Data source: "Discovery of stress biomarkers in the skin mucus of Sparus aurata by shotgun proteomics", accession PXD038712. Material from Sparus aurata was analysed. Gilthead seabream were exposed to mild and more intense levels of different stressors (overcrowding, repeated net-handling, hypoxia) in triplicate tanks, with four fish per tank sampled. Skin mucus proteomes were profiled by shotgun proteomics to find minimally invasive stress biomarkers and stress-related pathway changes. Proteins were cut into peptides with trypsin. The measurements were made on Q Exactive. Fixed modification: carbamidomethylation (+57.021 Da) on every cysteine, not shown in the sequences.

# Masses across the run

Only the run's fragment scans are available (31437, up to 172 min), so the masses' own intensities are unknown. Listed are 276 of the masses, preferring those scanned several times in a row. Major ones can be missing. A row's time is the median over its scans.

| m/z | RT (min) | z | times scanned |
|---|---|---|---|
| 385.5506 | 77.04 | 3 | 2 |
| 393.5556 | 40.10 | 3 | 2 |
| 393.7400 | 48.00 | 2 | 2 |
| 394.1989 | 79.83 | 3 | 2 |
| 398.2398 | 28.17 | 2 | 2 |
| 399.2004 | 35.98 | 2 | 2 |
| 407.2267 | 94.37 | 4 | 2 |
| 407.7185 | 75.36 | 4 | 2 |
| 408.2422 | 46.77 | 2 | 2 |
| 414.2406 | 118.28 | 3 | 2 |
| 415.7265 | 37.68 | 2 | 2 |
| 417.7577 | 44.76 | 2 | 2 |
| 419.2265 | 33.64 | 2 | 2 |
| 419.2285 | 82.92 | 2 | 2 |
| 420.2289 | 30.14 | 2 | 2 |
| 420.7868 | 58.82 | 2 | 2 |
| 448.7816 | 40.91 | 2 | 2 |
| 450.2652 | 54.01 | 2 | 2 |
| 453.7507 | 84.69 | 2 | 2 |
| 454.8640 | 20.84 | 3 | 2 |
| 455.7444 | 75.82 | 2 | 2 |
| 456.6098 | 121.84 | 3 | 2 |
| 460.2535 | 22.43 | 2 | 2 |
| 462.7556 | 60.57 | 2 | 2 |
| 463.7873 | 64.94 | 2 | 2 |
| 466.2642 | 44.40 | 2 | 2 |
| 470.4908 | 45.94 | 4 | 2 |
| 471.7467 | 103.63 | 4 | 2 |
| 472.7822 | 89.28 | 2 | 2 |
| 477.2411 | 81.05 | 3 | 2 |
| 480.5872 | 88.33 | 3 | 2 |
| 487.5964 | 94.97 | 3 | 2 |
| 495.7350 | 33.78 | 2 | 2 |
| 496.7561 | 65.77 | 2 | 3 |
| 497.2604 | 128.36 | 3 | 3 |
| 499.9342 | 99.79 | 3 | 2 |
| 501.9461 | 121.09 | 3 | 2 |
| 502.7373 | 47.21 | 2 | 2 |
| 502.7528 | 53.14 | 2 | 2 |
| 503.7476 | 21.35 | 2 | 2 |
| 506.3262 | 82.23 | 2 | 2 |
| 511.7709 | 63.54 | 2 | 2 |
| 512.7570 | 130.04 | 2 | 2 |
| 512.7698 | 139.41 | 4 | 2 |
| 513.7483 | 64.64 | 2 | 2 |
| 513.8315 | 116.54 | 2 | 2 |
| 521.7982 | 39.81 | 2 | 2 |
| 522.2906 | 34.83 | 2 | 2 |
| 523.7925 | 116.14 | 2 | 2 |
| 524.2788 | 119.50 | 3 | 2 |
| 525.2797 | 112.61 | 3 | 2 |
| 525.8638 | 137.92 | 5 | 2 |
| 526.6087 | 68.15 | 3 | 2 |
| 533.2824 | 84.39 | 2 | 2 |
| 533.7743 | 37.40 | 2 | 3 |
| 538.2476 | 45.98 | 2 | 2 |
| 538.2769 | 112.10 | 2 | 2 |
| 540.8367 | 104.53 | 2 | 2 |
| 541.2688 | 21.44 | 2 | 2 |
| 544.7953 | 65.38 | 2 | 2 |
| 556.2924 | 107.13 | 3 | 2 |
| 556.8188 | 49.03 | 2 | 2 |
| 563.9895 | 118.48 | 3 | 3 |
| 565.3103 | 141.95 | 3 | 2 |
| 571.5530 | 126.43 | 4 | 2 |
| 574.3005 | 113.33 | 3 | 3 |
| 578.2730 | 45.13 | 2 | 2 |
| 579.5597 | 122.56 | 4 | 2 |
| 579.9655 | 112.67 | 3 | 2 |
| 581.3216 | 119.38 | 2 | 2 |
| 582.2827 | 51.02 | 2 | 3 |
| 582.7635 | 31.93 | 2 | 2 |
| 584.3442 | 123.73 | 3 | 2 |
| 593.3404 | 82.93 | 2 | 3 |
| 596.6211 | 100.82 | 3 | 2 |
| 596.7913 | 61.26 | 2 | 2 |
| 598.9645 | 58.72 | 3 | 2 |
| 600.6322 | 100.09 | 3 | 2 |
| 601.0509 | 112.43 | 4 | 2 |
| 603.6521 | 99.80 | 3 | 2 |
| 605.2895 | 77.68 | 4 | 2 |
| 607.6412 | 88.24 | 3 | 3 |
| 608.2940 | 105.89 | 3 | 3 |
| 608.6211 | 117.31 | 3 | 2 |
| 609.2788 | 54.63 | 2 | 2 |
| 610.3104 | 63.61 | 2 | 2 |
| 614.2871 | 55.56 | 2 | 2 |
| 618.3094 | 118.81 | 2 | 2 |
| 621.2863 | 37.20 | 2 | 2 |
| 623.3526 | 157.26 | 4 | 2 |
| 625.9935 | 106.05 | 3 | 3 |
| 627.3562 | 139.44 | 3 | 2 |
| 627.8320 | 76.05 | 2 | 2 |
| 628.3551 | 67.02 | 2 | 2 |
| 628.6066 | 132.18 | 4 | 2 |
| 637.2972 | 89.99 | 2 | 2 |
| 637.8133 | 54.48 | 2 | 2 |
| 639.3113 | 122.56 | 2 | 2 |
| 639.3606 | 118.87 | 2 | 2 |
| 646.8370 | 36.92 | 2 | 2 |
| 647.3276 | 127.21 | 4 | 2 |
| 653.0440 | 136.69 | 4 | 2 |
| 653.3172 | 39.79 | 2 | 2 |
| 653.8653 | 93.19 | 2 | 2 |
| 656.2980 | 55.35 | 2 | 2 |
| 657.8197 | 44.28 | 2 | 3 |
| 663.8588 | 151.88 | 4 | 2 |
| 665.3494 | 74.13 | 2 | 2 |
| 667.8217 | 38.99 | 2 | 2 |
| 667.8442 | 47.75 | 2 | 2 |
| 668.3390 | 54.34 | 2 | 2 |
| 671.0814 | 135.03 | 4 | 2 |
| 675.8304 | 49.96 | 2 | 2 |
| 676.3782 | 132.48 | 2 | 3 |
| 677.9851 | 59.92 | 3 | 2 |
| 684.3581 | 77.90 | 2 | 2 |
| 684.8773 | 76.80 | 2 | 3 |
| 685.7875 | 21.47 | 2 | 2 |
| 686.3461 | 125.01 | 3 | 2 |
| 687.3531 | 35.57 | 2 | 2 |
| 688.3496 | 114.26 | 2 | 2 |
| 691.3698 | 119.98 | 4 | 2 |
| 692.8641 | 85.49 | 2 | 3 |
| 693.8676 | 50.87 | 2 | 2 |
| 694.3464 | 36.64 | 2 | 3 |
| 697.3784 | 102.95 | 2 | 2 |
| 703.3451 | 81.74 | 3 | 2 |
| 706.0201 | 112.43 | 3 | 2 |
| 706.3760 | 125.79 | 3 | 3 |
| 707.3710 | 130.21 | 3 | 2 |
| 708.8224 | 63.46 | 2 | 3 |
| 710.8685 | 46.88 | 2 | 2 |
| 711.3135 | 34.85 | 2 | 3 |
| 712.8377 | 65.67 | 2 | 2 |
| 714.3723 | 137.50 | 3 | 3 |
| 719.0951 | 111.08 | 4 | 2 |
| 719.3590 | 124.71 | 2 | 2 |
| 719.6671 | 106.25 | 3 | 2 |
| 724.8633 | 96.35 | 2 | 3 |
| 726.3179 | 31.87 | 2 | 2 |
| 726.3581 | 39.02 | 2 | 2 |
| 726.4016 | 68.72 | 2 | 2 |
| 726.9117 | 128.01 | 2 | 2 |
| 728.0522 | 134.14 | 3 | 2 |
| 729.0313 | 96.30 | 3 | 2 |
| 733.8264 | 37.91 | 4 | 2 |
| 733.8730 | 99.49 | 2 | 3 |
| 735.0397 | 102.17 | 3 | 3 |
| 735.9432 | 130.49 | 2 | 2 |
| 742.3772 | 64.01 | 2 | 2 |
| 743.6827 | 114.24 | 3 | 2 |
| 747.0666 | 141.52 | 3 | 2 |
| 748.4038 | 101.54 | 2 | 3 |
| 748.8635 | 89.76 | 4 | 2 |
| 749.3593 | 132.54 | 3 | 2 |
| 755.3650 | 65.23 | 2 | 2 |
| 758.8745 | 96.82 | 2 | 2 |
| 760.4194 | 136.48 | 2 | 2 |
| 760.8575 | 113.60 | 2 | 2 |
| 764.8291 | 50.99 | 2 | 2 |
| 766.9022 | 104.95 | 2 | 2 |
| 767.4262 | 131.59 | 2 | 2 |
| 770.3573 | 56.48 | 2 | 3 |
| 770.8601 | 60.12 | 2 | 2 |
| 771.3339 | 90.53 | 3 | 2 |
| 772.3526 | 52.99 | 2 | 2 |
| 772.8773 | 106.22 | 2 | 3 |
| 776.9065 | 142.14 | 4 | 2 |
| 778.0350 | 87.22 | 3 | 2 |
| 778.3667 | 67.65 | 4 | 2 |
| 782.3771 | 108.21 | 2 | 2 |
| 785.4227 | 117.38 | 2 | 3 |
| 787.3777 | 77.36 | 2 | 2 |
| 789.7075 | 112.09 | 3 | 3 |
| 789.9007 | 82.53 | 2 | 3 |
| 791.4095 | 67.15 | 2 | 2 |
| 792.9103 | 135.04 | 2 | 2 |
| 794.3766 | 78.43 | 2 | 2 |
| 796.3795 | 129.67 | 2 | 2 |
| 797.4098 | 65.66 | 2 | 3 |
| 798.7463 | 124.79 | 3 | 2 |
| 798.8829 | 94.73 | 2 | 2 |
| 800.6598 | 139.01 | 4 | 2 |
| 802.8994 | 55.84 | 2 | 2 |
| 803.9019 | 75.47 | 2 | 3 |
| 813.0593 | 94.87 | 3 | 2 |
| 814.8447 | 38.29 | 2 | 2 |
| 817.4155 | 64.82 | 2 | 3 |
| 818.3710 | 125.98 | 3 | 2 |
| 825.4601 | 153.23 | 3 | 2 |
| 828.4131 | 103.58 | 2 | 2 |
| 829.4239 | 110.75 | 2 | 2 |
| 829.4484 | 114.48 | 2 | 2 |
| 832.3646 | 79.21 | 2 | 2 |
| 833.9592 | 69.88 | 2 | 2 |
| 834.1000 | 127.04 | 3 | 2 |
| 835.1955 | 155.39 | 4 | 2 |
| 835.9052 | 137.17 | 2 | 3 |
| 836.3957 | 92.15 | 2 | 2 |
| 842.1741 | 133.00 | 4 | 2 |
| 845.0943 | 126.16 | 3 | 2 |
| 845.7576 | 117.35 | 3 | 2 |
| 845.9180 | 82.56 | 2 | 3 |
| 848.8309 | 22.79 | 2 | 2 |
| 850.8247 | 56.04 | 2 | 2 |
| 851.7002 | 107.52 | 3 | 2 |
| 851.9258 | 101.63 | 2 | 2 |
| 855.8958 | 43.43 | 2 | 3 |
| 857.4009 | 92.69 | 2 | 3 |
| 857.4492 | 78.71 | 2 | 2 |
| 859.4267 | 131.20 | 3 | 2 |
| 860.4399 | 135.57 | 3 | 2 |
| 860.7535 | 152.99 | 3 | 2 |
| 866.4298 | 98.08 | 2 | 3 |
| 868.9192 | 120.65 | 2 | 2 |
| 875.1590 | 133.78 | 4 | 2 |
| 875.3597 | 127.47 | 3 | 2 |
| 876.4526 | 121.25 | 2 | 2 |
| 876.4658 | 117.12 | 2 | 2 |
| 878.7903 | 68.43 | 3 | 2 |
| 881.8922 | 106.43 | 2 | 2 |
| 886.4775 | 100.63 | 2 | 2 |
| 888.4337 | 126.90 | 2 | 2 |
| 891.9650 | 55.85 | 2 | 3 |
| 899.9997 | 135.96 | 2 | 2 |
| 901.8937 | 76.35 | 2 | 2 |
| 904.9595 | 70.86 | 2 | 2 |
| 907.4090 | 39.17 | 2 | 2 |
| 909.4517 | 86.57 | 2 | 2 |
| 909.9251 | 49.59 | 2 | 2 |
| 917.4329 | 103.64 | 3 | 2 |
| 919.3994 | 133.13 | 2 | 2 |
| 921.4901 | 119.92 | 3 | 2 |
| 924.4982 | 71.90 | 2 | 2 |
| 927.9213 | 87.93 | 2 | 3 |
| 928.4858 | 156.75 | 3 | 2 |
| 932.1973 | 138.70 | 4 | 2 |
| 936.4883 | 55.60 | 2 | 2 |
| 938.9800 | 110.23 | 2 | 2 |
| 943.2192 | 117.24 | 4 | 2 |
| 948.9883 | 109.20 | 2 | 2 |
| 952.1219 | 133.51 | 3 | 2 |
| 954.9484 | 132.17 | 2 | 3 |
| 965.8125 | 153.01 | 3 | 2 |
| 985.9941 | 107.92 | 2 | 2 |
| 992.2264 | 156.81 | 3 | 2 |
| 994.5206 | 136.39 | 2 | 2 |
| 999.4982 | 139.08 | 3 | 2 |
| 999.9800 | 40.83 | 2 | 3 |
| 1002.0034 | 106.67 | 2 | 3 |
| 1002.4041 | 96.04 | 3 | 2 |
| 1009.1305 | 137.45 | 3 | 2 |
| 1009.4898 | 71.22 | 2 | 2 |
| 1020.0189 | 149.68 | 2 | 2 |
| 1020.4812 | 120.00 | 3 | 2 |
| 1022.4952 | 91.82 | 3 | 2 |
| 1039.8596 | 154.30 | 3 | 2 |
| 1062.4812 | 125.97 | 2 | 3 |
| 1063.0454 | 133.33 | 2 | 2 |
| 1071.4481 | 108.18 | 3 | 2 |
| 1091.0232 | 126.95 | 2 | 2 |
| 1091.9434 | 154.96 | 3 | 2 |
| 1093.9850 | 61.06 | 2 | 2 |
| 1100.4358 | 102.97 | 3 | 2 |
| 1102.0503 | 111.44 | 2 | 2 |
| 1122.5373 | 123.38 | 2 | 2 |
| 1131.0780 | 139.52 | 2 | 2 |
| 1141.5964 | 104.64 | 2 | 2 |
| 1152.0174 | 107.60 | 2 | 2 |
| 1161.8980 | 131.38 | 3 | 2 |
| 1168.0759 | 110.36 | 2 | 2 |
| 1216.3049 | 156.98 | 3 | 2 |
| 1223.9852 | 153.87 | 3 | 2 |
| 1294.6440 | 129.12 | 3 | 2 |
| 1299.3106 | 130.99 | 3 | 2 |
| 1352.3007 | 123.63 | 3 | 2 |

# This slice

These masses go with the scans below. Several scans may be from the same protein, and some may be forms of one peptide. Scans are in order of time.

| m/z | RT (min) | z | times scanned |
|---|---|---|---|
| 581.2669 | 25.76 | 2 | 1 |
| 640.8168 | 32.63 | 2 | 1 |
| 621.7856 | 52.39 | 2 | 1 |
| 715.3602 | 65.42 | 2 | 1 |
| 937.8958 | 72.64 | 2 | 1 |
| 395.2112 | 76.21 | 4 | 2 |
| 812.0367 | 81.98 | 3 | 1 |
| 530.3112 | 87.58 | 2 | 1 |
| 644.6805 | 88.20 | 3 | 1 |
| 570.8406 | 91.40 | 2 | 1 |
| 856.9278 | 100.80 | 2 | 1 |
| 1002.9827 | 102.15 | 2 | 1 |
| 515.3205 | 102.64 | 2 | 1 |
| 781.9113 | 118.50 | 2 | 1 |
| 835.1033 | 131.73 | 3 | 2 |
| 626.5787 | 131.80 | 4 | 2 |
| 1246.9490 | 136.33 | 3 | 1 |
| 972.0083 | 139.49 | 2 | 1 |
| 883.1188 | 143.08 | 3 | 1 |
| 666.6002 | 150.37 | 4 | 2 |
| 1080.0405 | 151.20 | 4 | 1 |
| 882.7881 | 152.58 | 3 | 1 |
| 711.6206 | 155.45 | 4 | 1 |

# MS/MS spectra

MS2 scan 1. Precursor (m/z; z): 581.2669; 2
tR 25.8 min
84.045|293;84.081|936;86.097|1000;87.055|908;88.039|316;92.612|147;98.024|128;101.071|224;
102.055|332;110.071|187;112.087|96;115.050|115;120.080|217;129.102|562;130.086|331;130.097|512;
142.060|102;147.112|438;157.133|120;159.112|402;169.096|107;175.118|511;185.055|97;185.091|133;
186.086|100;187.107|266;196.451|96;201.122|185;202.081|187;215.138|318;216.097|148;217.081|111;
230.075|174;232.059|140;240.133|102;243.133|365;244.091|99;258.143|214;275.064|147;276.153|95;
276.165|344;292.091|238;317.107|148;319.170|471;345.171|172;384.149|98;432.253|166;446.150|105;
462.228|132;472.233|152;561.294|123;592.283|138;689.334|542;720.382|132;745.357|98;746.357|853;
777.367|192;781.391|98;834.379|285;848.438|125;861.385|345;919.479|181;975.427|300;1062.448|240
Proposed peptide: VSNDGPCLGSR
Estimated confidence: confident
Next best: -
Marked peaks:
86.097  immonium L/I
87.055  immonium N
746.357  y7
689.334  y6
175.118  y1
319.170  y3
159.112  a2
861.385  y8
88.039  immonium D
975.427  y9
187.107  b2
1062.448  y10
258.143  internal-LGS
345.171  y6^2
432.253  y4
317.107  internal-SND
592.283  y5
169.096  b2-H2O
240.133  internal-LGS-H2O
384.149  internal-NDGP
112.087  immonium R-NH3

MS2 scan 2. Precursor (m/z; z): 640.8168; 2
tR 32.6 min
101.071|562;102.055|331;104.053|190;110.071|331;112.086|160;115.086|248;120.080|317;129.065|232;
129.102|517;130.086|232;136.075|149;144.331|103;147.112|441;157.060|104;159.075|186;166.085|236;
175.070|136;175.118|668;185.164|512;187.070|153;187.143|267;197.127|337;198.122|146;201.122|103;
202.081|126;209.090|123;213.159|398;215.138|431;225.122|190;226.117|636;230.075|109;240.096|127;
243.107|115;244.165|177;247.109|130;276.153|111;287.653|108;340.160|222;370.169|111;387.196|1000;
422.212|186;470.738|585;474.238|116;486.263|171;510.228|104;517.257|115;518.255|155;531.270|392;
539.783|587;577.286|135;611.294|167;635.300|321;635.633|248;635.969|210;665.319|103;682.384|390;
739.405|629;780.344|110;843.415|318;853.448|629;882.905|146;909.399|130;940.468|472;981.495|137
Proposed peptide: DSPQNGPVVPDR
Estimated confidence: confident
Next best: -
Marked peaks:
387.196  y3
175.118  y1
739.405  y7
853.448  y8
539.783  y10^2
101.071  immonium Q
531.270  y10-NH3^2
682.384  y6
340.160  internal-PQN
486.263  y4
112.086  immonium R-NH3
175.070  a2
370.169  y3-NH3

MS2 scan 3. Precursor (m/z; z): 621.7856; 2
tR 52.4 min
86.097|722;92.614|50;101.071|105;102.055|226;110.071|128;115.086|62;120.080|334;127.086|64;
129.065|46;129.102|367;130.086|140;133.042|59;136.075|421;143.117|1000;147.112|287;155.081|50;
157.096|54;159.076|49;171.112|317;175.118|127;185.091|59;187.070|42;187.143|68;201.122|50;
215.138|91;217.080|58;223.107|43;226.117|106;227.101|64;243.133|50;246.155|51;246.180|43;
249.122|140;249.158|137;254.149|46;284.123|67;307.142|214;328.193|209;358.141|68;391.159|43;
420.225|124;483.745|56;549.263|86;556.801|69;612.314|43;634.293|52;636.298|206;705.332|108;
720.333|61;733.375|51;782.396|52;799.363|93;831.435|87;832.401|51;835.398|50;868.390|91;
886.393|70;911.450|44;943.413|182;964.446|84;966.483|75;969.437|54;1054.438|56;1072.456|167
Proposed peptide: GIEGSYSELCK
Estimated confidence: confident
Next best: -
Marked peaks:
143.117  a2
86.097  immonium L/I
136.075  immonium Y
129.102  y1-H2O
171.112  b2
147.112  y1
102.055  immonium E
307.142  y2
636.298  y5
943.413  y8
1072.456  y9
130.086  y1-NH3
420.225  y3
799.363  y6
215.138  internal-IE-CO
868.390  y7-H2O
549.263  y4
886.393  y7
133.042  immonium C(cam)
217.080  internal-SE
1054.438  y9-H2O
243.133  internal-IE
159.076  internal-EG-CO
187.070  internal-EG

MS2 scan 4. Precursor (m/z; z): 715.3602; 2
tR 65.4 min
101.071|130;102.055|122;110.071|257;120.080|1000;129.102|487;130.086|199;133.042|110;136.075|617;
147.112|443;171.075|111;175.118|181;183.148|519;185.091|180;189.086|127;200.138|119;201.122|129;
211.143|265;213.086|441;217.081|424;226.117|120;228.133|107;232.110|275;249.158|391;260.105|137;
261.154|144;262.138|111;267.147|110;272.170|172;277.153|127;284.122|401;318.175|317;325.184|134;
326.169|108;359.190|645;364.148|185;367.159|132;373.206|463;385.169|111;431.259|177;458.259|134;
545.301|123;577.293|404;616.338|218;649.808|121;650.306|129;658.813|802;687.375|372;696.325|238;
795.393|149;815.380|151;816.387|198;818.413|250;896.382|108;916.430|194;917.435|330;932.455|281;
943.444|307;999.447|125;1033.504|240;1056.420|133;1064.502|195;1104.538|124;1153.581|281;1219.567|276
Proposed peptide: IPDATNMAANIGNK
Estimated confidence: confident
Next best: -
Marked peaks:
658.813  y13^2
183.148  a2
129.102  y1-H2O
147.112  y1
284.122  internal-PDA
687.375  y7
318.175  y3
932.455  y9
1219.567  y12
211.143  b2
818.413  y8
1033.504  y10
616.338  y6
130.086  y1-NH3
431.259  y4
261.154  y2
650.306  y13-NH3^2
999.447  b10
1104.538  y11
545.301  y5
649.808  y13-H2O^2
385.169  internal-PDAT
326.169  b3

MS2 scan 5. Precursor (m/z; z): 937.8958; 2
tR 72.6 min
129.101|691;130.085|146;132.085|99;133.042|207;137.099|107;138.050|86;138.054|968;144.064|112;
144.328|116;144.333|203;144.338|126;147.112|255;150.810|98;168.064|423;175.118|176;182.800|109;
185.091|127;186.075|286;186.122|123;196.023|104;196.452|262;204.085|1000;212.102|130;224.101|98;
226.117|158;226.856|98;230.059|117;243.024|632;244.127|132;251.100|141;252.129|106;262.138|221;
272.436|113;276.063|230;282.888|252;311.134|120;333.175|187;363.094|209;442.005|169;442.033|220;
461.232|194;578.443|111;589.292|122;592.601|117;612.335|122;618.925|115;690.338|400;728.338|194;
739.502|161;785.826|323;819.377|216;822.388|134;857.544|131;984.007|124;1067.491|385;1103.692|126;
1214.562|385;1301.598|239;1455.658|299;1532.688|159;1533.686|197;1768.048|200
Proposed peptide: CDSGPGSFTFETQQADK
Estimated confidence: confident
Next best: -
Marked peaks:
129.101  y1-H2O
690.338  y6
1067.491  y9
1214.562  y10
1455.658  y13
147.112  y1
1301.598  y11
276.063  b2
262.138  y2
819.377  y7
363.094  b3
133.042  a1
728.338  y13^2
461.232  y4
333.175  y3
130.085  y1-NH3
244.127  y2-H2O
212.102  internal-GPG
589.292  y5

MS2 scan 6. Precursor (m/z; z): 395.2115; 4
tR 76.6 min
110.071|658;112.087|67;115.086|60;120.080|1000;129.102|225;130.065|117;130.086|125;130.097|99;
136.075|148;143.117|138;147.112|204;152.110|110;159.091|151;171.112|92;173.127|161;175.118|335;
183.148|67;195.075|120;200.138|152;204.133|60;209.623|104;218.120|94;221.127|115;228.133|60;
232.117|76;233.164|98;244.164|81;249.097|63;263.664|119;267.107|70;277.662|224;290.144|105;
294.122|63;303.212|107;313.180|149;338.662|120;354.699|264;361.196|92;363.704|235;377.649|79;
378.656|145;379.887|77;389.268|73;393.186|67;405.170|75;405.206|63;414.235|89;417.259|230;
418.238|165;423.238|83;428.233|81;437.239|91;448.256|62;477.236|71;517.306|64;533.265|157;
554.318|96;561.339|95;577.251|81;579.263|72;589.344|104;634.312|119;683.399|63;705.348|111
Proposed peptide: RLFHATFATDDRK
Estimated confidence: confident
Next best: -
Marked peaks:
120.080  immonium F
110.071  immonium H
354.699  b6-H2O^2
363.704  b6^2
417.259  b3
129.102  y1-H2O
277.662  b4^2
147.112  y1
418.238  y3
533.265  y4
313.180  b5^2
130.086  y1-NH3
634.312  y5
705.348  y6
152.110  y2^2
303.212  y2
209.623  y3^2
554.318  b4
437.239  b7^2
428.233  b7-H2O^2
389.268  a3
477.236  y8^2
112.087  immonium R-NH3

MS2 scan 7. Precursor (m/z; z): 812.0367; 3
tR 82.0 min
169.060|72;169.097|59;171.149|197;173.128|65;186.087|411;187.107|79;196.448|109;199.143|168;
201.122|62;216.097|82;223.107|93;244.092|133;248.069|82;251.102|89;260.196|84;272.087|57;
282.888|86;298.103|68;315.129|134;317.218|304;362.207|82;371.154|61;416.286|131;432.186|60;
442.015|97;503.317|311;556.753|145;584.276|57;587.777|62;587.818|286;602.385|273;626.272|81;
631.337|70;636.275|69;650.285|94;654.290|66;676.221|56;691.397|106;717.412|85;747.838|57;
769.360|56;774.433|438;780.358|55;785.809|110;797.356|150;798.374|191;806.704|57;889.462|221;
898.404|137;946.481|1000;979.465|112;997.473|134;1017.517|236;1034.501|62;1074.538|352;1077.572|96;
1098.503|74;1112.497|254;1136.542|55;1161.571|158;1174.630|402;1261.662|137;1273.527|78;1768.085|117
Proposed peptide: unidentified

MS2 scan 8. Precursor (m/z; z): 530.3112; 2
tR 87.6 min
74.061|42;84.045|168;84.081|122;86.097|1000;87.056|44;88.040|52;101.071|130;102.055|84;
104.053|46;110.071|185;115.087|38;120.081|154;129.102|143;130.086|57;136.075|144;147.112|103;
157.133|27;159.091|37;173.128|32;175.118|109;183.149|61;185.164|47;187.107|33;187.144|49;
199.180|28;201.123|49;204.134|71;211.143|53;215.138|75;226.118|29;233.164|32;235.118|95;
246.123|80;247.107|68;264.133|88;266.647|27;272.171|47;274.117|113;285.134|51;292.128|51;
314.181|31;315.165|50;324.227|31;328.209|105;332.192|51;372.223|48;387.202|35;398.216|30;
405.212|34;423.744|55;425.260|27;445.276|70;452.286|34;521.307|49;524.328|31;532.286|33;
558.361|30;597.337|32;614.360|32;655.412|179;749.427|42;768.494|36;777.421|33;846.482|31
Proposed peptide: QYLPLLQGK
Estimated confidence: confident
Next best: -
Marked peaks:
86.097  immonium L/I
655.412  y6
84.045  immonium Q-NH3
136.075  immonium Y
129.102  y1-H2O
101.071  a1
84.081  immonium K-NH3
274.117  b2-H2O
328.209  y6^2
147.112  y1
264.133  a2
204.134  y2
445.276  y4
183.149  internal-LP-CO
130.086  y1-NH3
211.143  internal-LP
332.192  y3
292.128  b2
315.165  y3-NH3
521.307  precursor-H2O^2
768.494  y7
387.202  b3-H2O
452.286  internal-PLLQ
405.212  b3
187.107  y2-NH3
597.337  b5-H2O
324.227  internal-LPL
314.181  y3-H2O
558.361  y5

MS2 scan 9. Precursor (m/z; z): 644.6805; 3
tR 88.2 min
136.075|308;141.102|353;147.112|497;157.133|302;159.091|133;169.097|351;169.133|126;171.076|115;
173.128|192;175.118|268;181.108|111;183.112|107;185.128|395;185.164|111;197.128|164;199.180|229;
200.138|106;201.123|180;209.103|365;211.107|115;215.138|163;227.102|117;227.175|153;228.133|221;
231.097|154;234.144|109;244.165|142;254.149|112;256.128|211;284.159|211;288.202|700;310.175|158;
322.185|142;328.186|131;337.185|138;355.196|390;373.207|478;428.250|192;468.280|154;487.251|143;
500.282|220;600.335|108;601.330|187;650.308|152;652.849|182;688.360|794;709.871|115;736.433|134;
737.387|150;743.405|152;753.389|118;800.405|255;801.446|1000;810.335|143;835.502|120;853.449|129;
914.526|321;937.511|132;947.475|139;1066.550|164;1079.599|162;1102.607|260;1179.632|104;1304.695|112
Proposed peptide: PASLQQQLETVHLNPEK
Estimated confidence: confident
Next best: -
Marked peaks:
147.112  y1
373.207  y3
355.196  y3-H2O
141.102  a2
169.097  b2
228.133  a3
256.128  b3
1066.550  y9
737.387  y6
487.251  y4
937.511  y8
753.389  b7
709.871  y12-NH3^2
600.335  y5
1179.632  y10

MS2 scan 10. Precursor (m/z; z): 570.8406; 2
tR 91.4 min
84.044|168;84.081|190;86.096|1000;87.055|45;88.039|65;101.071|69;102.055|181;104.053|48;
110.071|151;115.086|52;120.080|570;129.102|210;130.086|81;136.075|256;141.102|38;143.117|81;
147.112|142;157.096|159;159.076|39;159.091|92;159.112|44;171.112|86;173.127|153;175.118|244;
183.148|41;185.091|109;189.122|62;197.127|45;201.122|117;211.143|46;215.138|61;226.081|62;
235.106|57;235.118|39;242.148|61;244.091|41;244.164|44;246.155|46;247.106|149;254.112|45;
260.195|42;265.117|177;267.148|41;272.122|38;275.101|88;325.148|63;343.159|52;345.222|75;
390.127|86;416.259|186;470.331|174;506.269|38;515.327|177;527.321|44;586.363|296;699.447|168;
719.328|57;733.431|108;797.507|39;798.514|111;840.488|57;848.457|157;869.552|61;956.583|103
Proposed peptide: SPSAVLQLGLR
Estimated confidence: confident
Next best: -
Marked peaks:
86.096  immonium L/I
586.363  y5
175.118  y1
84.044  immonium Q-NH3
699.447  y6
157.096  a2
798.514  y7
185.091  b2
956.583  y9
345.222  y3
101.071  immonium Q
325.148  b4-H2O
869.552  y8
343.159  b4
254.112  b3-H2O
527.321  y10^2
272.122  b3

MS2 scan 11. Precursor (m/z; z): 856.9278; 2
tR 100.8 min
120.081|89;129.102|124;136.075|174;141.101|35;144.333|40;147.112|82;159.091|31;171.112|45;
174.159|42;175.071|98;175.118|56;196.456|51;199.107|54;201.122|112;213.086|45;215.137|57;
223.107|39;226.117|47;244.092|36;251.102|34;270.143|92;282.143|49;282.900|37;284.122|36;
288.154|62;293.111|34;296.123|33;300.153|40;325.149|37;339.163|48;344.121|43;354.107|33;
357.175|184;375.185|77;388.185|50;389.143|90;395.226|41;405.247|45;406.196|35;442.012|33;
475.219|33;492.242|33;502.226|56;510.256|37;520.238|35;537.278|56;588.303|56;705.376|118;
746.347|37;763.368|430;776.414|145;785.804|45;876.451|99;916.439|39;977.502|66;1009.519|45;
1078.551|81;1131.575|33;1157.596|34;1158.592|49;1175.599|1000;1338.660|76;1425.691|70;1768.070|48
Proposed peptide: SSLSYPTTLPETFNR
Estimated confidence: confident
Next best: -
Marked peaks:
1175.599  y10
763.368  y6
357.175  b4-H2O
136.075  immonium Y
201.122  internal-SL
876.451  y7
175.071  b2
270.143  b3-H2O
120.081  immonium F
1078.551  y9
375.185  b4
1338.660  y11
1425.691  y12
977.502  y8
288.154  b3
215.137  internal-TL
537.278  y4
175.118  y1
588.303  y10^2
199.107  internal-PT
282.143  internal-PTT-H2O
171.112  internal-PT-CO
300.153  internal-PTT
223.107  internal-SY-CO
746.347  y6-NH3
520.238  b5-H2O
1157.596  y10-H2O
251.102  internal-SY
475.219  internal-PETF

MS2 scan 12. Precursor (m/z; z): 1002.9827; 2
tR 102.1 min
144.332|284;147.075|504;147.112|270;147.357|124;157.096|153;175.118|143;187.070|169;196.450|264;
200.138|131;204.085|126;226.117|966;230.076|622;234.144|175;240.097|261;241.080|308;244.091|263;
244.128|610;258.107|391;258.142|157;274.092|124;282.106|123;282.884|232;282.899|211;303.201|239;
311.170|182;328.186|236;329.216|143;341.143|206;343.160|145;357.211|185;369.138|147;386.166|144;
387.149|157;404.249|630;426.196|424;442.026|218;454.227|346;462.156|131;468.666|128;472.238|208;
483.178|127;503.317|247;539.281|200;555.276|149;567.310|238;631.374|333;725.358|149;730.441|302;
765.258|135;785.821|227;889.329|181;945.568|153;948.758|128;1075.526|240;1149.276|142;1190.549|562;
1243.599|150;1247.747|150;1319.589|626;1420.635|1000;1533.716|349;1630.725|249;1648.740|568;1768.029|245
Proposed peptide: GSVIDLTEDDDDVQVTGVK
Estimated confidence: confident
Next best: -
Marked peaks:
1420.635  y13
226.117  b3-H2O
404.249  y4
1319.589  y12
244.128  b3
1648.740  y15
1190.549  y11
1533.716  y14
454.227  b5-H2O
631.374  y6
730.441  y7
147.112  y1
1630.725  y15-H2O
503.317  y5
1075.526  y10
303.201  y3
567.310  b6-H2O
328.186  internal-VID
472.238  b5
357.211  b4
258.142  internal-VTG
157.096  internal-GV
343.160  internal-DVQ
329.216  a4

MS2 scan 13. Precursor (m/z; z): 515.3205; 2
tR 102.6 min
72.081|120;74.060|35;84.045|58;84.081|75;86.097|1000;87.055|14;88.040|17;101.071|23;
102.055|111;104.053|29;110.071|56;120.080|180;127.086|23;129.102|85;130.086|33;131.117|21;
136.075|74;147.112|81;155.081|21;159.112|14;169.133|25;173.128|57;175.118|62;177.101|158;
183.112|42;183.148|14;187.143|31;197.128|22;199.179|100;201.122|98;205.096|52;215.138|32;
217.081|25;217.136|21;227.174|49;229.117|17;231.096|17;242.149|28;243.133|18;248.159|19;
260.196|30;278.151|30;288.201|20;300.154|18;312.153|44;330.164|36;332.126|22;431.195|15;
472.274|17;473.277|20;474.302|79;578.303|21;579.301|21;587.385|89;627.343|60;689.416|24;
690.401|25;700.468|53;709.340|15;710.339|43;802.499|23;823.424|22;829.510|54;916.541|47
Proposed peptide: LSELISVLR
Estimated confidence: confident
Next best: -
Marked peaks:
86.097  immonium L/I
72.081  immonium V
102.055  immonium E
199.179  internal-LI-CO
201.122  b2
587.385  y5
474.302  y4
175.118  y1
84.045  immonium E-H2O
173.128  a2
829.510  y7
700.468  y6
227.174  internal-LI
916.541  y8
312.153  b3-H2O
183.112  b2-H2O
330.164  b3
215.138  internal-EL-CO
217.081  internal-SE
288.201  y2
243.133  internal-EL

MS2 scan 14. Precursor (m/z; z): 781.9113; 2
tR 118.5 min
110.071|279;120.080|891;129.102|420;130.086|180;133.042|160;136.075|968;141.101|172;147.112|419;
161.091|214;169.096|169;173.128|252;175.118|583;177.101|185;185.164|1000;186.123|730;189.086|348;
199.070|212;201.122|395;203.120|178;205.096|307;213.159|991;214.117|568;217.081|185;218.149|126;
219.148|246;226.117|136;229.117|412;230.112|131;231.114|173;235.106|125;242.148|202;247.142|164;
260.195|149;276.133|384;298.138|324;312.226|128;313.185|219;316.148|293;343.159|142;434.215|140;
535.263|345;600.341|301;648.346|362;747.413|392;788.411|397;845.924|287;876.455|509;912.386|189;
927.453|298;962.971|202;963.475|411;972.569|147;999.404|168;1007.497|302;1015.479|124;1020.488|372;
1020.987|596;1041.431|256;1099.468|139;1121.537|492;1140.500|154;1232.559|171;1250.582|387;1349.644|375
Proposed peptide: LVVENMEVLTQMR via the M+1 peak
Estimated confidence: confident
Next best: -
Marked peaks:
185.164  a2
213.159  b2
175.118  y1
876.455  y7
1121.537  y9
747.413  y6
1250.582  y10
1349.644  y11
648.346  y5
535.263  y4
1007.497  y8
1232.559  y10-H2O
343.159  internal-VEN
434.215  y3
312.226  b3

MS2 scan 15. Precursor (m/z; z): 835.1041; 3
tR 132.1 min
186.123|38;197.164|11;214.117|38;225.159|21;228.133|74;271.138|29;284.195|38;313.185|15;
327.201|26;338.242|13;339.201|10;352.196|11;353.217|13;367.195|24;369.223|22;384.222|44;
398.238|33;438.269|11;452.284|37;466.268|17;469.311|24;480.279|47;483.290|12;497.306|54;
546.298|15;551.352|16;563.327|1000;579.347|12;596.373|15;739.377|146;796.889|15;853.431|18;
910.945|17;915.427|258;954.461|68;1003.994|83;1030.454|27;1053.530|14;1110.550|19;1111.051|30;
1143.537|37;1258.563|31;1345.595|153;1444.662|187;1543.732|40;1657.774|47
Proposed peptide: GLINVVSDIDPSQFRPSDPPPPR
Estimated confidence: confident
Next best: -
Marked peaks:
563.327  y5
739.377  y13^2
1003.994  y18^2
228.133  internal-IN
954.461  y17^2
497.306  b5
480.279  b5-NH3
214.117  internal-NV
186.123  internal-NV-CO
284.195  b3
398.238  b4
1111.051  y20^2+i
327.201  internal-INV
469.311  a5
369.223  y3
1110.550  y20^2
853.431  y15^2
910.945  y16^2
596.373  b6
313.185  internal-NVV
796.889  y14^2
546.298  y5-NH3
1053.530  y19^2
579.347  b6-NH3
352.196  y3-NH3

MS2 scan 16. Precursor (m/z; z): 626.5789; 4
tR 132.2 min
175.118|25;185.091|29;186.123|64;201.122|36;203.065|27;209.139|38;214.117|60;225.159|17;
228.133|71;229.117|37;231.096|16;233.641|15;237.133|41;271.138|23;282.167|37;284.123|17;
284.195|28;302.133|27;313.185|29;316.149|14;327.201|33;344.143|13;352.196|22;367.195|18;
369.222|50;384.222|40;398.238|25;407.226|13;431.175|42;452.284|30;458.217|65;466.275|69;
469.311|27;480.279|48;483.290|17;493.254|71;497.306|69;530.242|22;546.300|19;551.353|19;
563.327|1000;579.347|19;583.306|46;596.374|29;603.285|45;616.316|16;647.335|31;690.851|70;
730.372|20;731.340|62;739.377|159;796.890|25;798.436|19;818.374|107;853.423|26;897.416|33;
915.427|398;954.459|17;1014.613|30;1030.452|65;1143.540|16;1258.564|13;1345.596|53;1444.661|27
Same neutral mass as scan 15, at another charge and at about the same time. Shared peaks include scan 15's b4, b5, b6, y3, y5, y13^2, y14^2 and y17^2.
Proposed peptide: GLINVVSDIDPSQFRPSDPPPPR
Estimated confidence: confident
Next best: -
Marked peaks:
563.327  y5
739.377  y13^2
228.133  internal-IN
493.254  y13^3
690.851  y12^2
497.306  b5
466.275  y4
186.123  internal-NV-CO
214.117  internal-NV
369.222  y3
480.279  b5-NH3
583.306  y10^2
431.175  internal-SDID
282.167  y5^2
229.117  internal-DI
201.122  internal-DI-CO
327.201  internal-INV
647.335  y11^2
313.185  internal-NVV
596.374  b6
185.091  internal-PS
284.195  b3
302.133  internal-VSD
203.065  internal-SD
469.311  a5
398.238  b4
175.118  y1
796.890  y14^2
352.196  y3-NH3
730.372  y13-H2O^2
579.347  b6-NH3
546.300  y5-NH3
798.436  b8
284.123  internal-VSD-H2O
954.459  y17^2
616.316  internal-PSQFR
233.641  y4^2
316.149  internal-SDI
344.143  internal-DID

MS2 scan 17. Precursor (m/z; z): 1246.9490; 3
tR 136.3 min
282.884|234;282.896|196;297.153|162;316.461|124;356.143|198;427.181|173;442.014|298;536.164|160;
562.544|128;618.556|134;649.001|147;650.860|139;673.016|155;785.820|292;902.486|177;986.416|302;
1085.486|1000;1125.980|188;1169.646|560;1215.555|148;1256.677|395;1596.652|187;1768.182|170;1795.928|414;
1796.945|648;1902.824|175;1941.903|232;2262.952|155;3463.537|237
Proposed peptide: DFEESHIQVPAQTCISVPEEAISPGITVNQIEAK via the M+2 peak
Estimated confidence: tentative
Next best: -
Marked peaks:
1085.486  b9
1796.945  y17+i
1169.646  y11
1795.928  y17
1256.677  y12
986.416  b8
1941.903  b17
356.143  internal-PEE
902.486  y8
427.181  internal-PEEA
297.153  internal-PAQ

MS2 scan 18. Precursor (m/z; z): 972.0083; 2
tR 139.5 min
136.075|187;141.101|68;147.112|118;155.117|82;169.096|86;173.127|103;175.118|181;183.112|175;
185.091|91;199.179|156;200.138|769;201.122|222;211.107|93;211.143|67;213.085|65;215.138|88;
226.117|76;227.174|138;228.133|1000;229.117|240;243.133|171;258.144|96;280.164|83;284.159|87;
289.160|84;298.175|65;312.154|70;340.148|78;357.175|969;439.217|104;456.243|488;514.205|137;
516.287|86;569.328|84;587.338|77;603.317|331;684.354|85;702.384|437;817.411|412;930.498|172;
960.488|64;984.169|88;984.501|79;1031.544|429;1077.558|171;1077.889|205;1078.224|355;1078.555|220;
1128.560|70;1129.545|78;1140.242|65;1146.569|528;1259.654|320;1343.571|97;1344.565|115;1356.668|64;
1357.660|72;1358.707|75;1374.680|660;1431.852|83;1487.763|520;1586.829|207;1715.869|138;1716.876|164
Proposed peptide: NIEVIDLDTIDVSNLNR
Estimated confidence: confident
Next best: -
Marked peaks:
228.133  b2
357.175  b3
200.138  a2
1374.680  y12
1146.569  y10
1487.763  y13
456.243  b4
702.384  y6
1031.544  y9
817.411  y7
603.317  y5
1259.654  y11
229.117  internal-EV
201.122  internal-EV-CO
1586.829  y14
175.118  y1
930.498  y8
243.133  internal-IE
1716.876  y15+i
1715.869  y15
439.217  b4-NH3
211.107  b2-NH3
215.138  internal-TI
516.287  y4
684.354  b6
289.160  y2
569.328  b5
340.148  b3-NH3
1129.545  y10-NH3
1357.660  y12-NH3
1128.560  y10-H2O
1356.668  y12-H2O

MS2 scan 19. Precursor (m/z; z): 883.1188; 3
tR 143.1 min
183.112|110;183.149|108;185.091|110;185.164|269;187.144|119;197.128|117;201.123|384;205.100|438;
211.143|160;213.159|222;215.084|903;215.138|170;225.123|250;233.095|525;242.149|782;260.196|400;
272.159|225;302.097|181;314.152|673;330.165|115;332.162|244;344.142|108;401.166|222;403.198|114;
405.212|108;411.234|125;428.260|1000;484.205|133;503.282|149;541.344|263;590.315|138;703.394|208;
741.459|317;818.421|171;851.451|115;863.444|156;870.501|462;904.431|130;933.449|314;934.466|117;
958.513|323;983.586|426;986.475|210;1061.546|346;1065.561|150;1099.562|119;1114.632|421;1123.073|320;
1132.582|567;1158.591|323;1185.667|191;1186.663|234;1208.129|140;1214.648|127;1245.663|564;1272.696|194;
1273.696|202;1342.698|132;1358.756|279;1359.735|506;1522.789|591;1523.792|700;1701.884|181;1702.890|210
Proposed peptide: MTVADDVTLDDLILAKDDLSGADIK
Estimated confidence: confident
Next best: -
Marked peaks:
215.084  b2-H2O
314.152  b3-H2O
1132.582  y11
1245.663  y12
233.095  b2
205.100  a2
260.196  y2
201.123  internal-TV
1061.546  y10
958.513  y18^2
1158.591  y22^2
1123.073  y21^2
933.449  y9
1358.756  y13
332.162  b3
272.159  internal-TVA
401.166  internal-VADD
1702.890  y16+i
703.394  y7
302.097  internal-ADD
1701.884  y16
818.421  y8
215.138  internal-TL
1065.561  y20^2
503.282  y5
1208.129  y23^2
590.315  y6
187.144  internal-TL-CO
197.128  internal-TL-H2O
851.451  y16^2
330.165  internal-TLD
403.198  b4
183.112  internal-TV-H2O
344.142  internal-LDD
Likely co-fragmented peptide: IQYSSAMLESLLPGVR [z=2] - b2 242.149, b3 405.212, y4 428.260, y5 541.344, y7 741.459, y8 870.501, y9 983.586, y10 1114.632, y11 1185.667, y12 1272.696, y13 1359.735, y14 1522.789

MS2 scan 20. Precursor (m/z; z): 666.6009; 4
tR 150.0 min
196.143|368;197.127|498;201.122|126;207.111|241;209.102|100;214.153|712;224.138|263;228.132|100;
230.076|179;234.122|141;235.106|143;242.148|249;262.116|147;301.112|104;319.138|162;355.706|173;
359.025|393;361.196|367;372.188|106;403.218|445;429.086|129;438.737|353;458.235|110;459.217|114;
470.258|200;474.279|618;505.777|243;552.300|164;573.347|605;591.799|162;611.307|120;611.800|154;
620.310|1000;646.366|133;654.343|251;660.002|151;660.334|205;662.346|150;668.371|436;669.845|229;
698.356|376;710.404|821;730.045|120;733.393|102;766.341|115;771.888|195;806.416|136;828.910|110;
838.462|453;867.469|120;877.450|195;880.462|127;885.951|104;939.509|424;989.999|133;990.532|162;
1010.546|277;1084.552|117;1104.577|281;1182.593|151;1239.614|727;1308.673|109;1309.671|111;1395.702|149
Proposed peptide: QLFSPLHALNFGVGGDATQHVLWR
Estimated confidence: confident
Next best: -
Marked peaks:
620.310  y11^2
710.404  y5
1239.614  y11
214.153  a2
474.279  y3
573.347  y4
838.462  y6
403.218  b7-H2O^2
668.371  b6-H2O
939.509  y7
698.356  y13^2
361.196  y2
438.737  b8-H2O^2
1104.577  b10-NH3
1010.546  y8
224.138  b2-H2O
654.343  b12-H2O^2
242.148  b2
505.777  y8^2
207.111  internal-FS-CO
669.845  y12^2
660.334  y18^3+i
470.258  y7^2
771.888  y14^2
877.450  b8-NH3
230.076  internal-GGD
355.706  y5^2
552.300  b10-H2O^2
990.532  b9-NH3
319.138  internal-NFG
591.799  y10^2
611.800  y11-NH3^2
660.002  y18^3
1182.593  y10
662.346  precursor-NH3^4
1395.702  y13
262.116  internal-NF
235.106  internal-FS
234.122  internal-NF-CO
806.416  b7-NH3
646.366  internal-PLHALN
611.307  y11-H2O^2
730.045  y20^3
459.217  b4-NH3
1309.671  b12-NH3+i
458.235  b4-H2O
828.910  y15^2
1308.673  b12-NH3
372.188  b3-NH3
301.112  internal-GGDA
209.102  internal-HA
228.132  internal-LN

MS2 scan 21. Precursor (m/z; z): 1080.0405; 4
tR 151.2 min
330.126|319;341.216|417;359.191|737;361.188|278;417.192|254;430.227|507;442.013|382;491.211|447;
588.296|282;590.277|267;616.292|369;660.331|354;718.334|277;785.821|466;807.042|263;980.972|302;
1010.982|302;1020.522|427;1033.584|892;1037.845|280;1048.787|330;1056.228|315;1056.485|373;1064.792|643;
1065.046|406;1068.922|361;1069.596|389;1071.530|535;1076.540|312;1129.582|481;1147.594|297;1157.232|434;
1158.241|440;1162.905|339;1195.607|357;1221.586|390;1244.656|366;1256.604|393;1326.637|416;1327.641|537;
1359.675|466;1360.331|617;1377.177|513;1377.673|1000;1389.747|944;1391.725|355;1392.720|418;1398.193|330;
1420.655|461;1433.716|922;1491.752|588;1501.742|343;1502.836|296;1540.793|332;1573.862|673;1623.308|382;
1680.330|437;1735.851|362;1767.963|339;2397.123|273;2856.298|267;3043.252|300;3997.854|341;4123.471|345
Proposed peptide: LQVDDFLQDYTLLVNVLHTEELERDVEFEVVGEAPDK
Estimated confidence: fairly confident
Next best: -
Marked peaks:
1377.673  y24^2+i
1433.716  y25^2
359.191  y3
1327.641  y23^2
1377.177  y24^2
430.227  y4
491.211  internal-DDFL
341.216  b3
1056.485  b9-H2O
616.292  y6
1162.905  y30^3
1540.793  y27^2
330.126  internal-VDD
1076.540  b27^3
980.972  y17^2
718.334  b6

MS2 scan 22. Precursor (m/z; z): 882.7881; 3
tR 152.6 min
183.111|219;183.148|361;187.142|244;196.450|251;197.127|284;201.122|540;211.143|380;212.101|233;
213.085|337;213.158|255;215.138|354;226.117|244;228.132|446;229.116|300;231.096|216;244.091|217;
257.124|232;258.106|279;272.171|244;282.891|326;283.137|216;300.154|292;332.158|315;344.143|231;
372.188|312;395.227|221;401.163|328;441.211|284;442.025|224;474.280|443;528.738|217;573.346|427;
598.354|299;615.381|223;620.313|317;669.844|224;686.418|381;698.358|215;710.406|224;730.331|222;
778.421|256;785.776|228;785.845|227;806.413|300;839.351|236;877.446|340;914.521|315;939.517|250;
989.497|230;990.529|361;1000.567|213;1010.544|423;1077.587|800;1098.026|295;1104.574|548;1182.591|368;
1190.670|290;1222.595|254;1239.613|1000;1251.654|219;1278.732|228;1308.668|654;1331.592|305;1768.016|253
Compared with scan 20, this peptide measures about 17.03 Da lighter. The peaks in common include that scan's y5, y7, y8, y10, y11, y11^2, y12^2 and y13^2.
Proposed peptide: (pyro)-QLFSPLHALNFGVGGDATQHVLWR
Estimated confidence: confident
Next best: -
Marked peaks:
1239.613  y11
1308.668  b12
1104.574  b10
474.280  y3
573.346  y4
1010.544  y8
1182.591  y10
990.529  b9
877.446  b8
620.313  y11^2
332.158  internal-FSP
372.188  b3
806.413  b7
441.211  b4-H2O
197.127  a2
778.421  a7
1222.595  y11-NH3
939.517  y7
989.497  y18^2
710.406  y5
669.844  y12^2
1251.654  b11
244.091  internal-GDA
698.358  y13^2

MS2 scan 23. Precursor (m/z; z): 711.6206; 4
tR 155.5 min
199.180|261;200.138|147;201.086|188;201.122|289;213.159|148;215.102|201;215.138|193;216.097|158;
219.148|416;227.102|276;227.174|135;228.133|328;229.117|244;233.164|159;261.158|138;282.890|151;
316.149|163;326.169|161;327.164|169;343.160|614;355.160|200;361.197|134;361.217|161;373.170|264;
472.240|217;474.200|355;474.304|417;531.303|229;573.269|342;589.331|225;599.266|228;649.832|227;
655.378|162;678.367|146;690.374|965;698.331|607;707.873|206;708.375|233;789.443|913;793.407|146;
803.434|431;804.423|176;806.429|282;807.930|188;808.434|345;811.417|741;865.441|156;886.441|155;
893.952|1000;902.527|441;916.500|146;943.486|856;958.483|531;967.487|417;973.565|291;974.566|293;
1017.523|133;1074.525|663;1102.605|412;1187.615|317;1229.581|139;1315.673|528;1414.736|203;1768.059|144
Proposed peptide: DKEPEVLFVGDSLVQLMHQFGIWR
Estimated confidence: confident
Next best: -
Marked peaks:
893.952  y15^2
943.486  y7
811.417  b7
1074.525  y8
698.331  b6
958.483  b8
1315.673  y10
808.434  y13^2+i
228.133  internal-VQ
1187.615  y9
201.122  internal-SL
806.429  y6
227.102  b2-NH3
373.170  b3
229.117  internal-EV
708.375  y11^2+i
531.303  y4
599.266  b5
649.832  y10-NH3^2
707.873  y11^2
1414.736  y11
355.160  b3-H2O
807.930  y13^2
316.149  internal-DSL
326.169  internal-PEV
233.164  internal-LF-CO
865.441  y14^2
213.159  internal-VL
200.138  internal-VQ-CO
678.367  y5
793.407  b7-H2O
261.158  internal-LF
361.197  y2
Likely co-fragmented peptide: DVQMVQSQIEAIVTDLVSR [z=3] - b2 215.102, b3 343.160, y3 361.217, b4 474.200, y4 474.304, b5 573.269, y5 589.331, y6 690.374, y7 789.443, y8 902.527, y9 973.565, y10 1102.605, b11 1229.581

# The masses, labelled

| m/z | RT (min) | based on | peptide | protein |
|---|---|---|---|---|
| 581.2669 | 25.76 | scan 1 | VSNDGPCLGSR | ACSL1 |
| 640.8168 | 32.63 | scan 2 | DSPQNGPVVPDR | USP8 |
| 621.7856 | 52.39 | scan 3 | GIEGSYSELCK | ACSL1 |
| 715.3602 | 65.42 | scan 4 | IPDATNMAANIGNK | dok1a |
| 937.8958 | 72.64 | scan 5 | CDSGPGSFTFETQQADK | dok1a |
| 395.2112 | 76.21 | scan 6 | RLFHATFATDDRK | ECH |
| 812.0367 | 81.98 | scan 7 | unlabelled | - |
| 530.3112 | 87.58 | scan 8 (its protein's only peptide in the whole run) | QYLPLLQGK | OTC (rests on one peptide) |
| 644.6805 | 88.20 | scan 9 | PASLQQQLETVHLNPEK | COMMD10 |
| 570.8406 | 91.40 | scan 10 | SPSAVLQLGLR | COMMD10 |
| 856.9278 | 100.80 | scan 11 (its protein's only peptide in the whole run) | SSLSYPTTLPETFNR | NELFB (rests on one peptide) |
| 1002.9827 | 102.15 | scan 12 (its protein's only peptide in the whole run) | GSVIDLTEDDDDVQVTGVK | atf7ip (rests on one peptide) |
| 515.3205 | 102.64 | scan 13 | LSELISVLR | dok1a |
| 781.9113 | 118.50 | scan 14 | LVVENMEVLTQMR via the M+1 peak | NCKAP1 |
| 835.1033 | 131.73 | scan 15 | GLINVVSDIDPSQFRPSDPPPPR | Calpain small subunit 1-like (A0A671TVS1) |
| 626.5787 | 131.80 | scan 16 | GLINVVSDIDPSQFRPSDPPPPR | Calpain small subunit 1-like (A0A671TVS1) |
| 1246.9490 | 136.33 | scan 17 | DFEESHIQVPAQTCISVPEEAISPGITVNQIEAK via the M+2 peak (uncertain) | USP8, if the peptide is right |
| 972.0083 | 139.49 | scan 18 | NIEVIDLDTIDVSNLNR | UBA2 |
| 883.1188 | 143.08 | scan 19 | MTVADDVTLDDLILAKDDLSGADIK | PSMC1 |
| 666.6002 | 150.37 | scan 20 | QLFSPLHALNFGVGGDATQHVLWR | PAFAH1B3 |
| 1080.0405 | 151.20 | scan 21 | LQVDDFLQDYTLLVNVLHTEELERDVEFEVVGEAPDK | UBA2 |
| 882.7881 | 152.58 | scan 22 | (pyro)-QLFSPLHALNFGVGGDATQHVLWR | PAFAH1B3 |
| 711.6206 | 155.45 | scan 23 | DKEPEVLFVGDSLVQLMHQFGIWR | PAFAH1B3 |

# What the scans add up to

- Scans 1 and 3: 2 peptides of Arachidonate--CoA ligase (ACSL1, A0A671WB90). These scans cover residues 123-133 and 643-653 of its 725 residues.
- Scans 4, 5 and 13: 3 peptides of Docking protein 1-like (dok1a, A0A671U129). These scans cover residues 74-82, 221-237 and 279-292 of its 508 residues.
- Scans 9 and 10: 2 peptides of COMM domain containing 10 (COMMD10, A0A671UAU0). These scans cover residues 85-101 and 151-161 of its 198 residues.
- Scans 18 and 21: 2 peptides of SUMO-activating enzyme subunit 2 (UBA2, A0A671UV35). These scans cover residues 44-60 and 513-549 of its 650 residues.
- Scans 20, 22 and 23: 2 peptides of Platelet-activating factor acetylhydrolase IB subunit alpha1 (PAFAH1B3, A0A671WH66). These scans cover residues 37-84 of its 223 residues.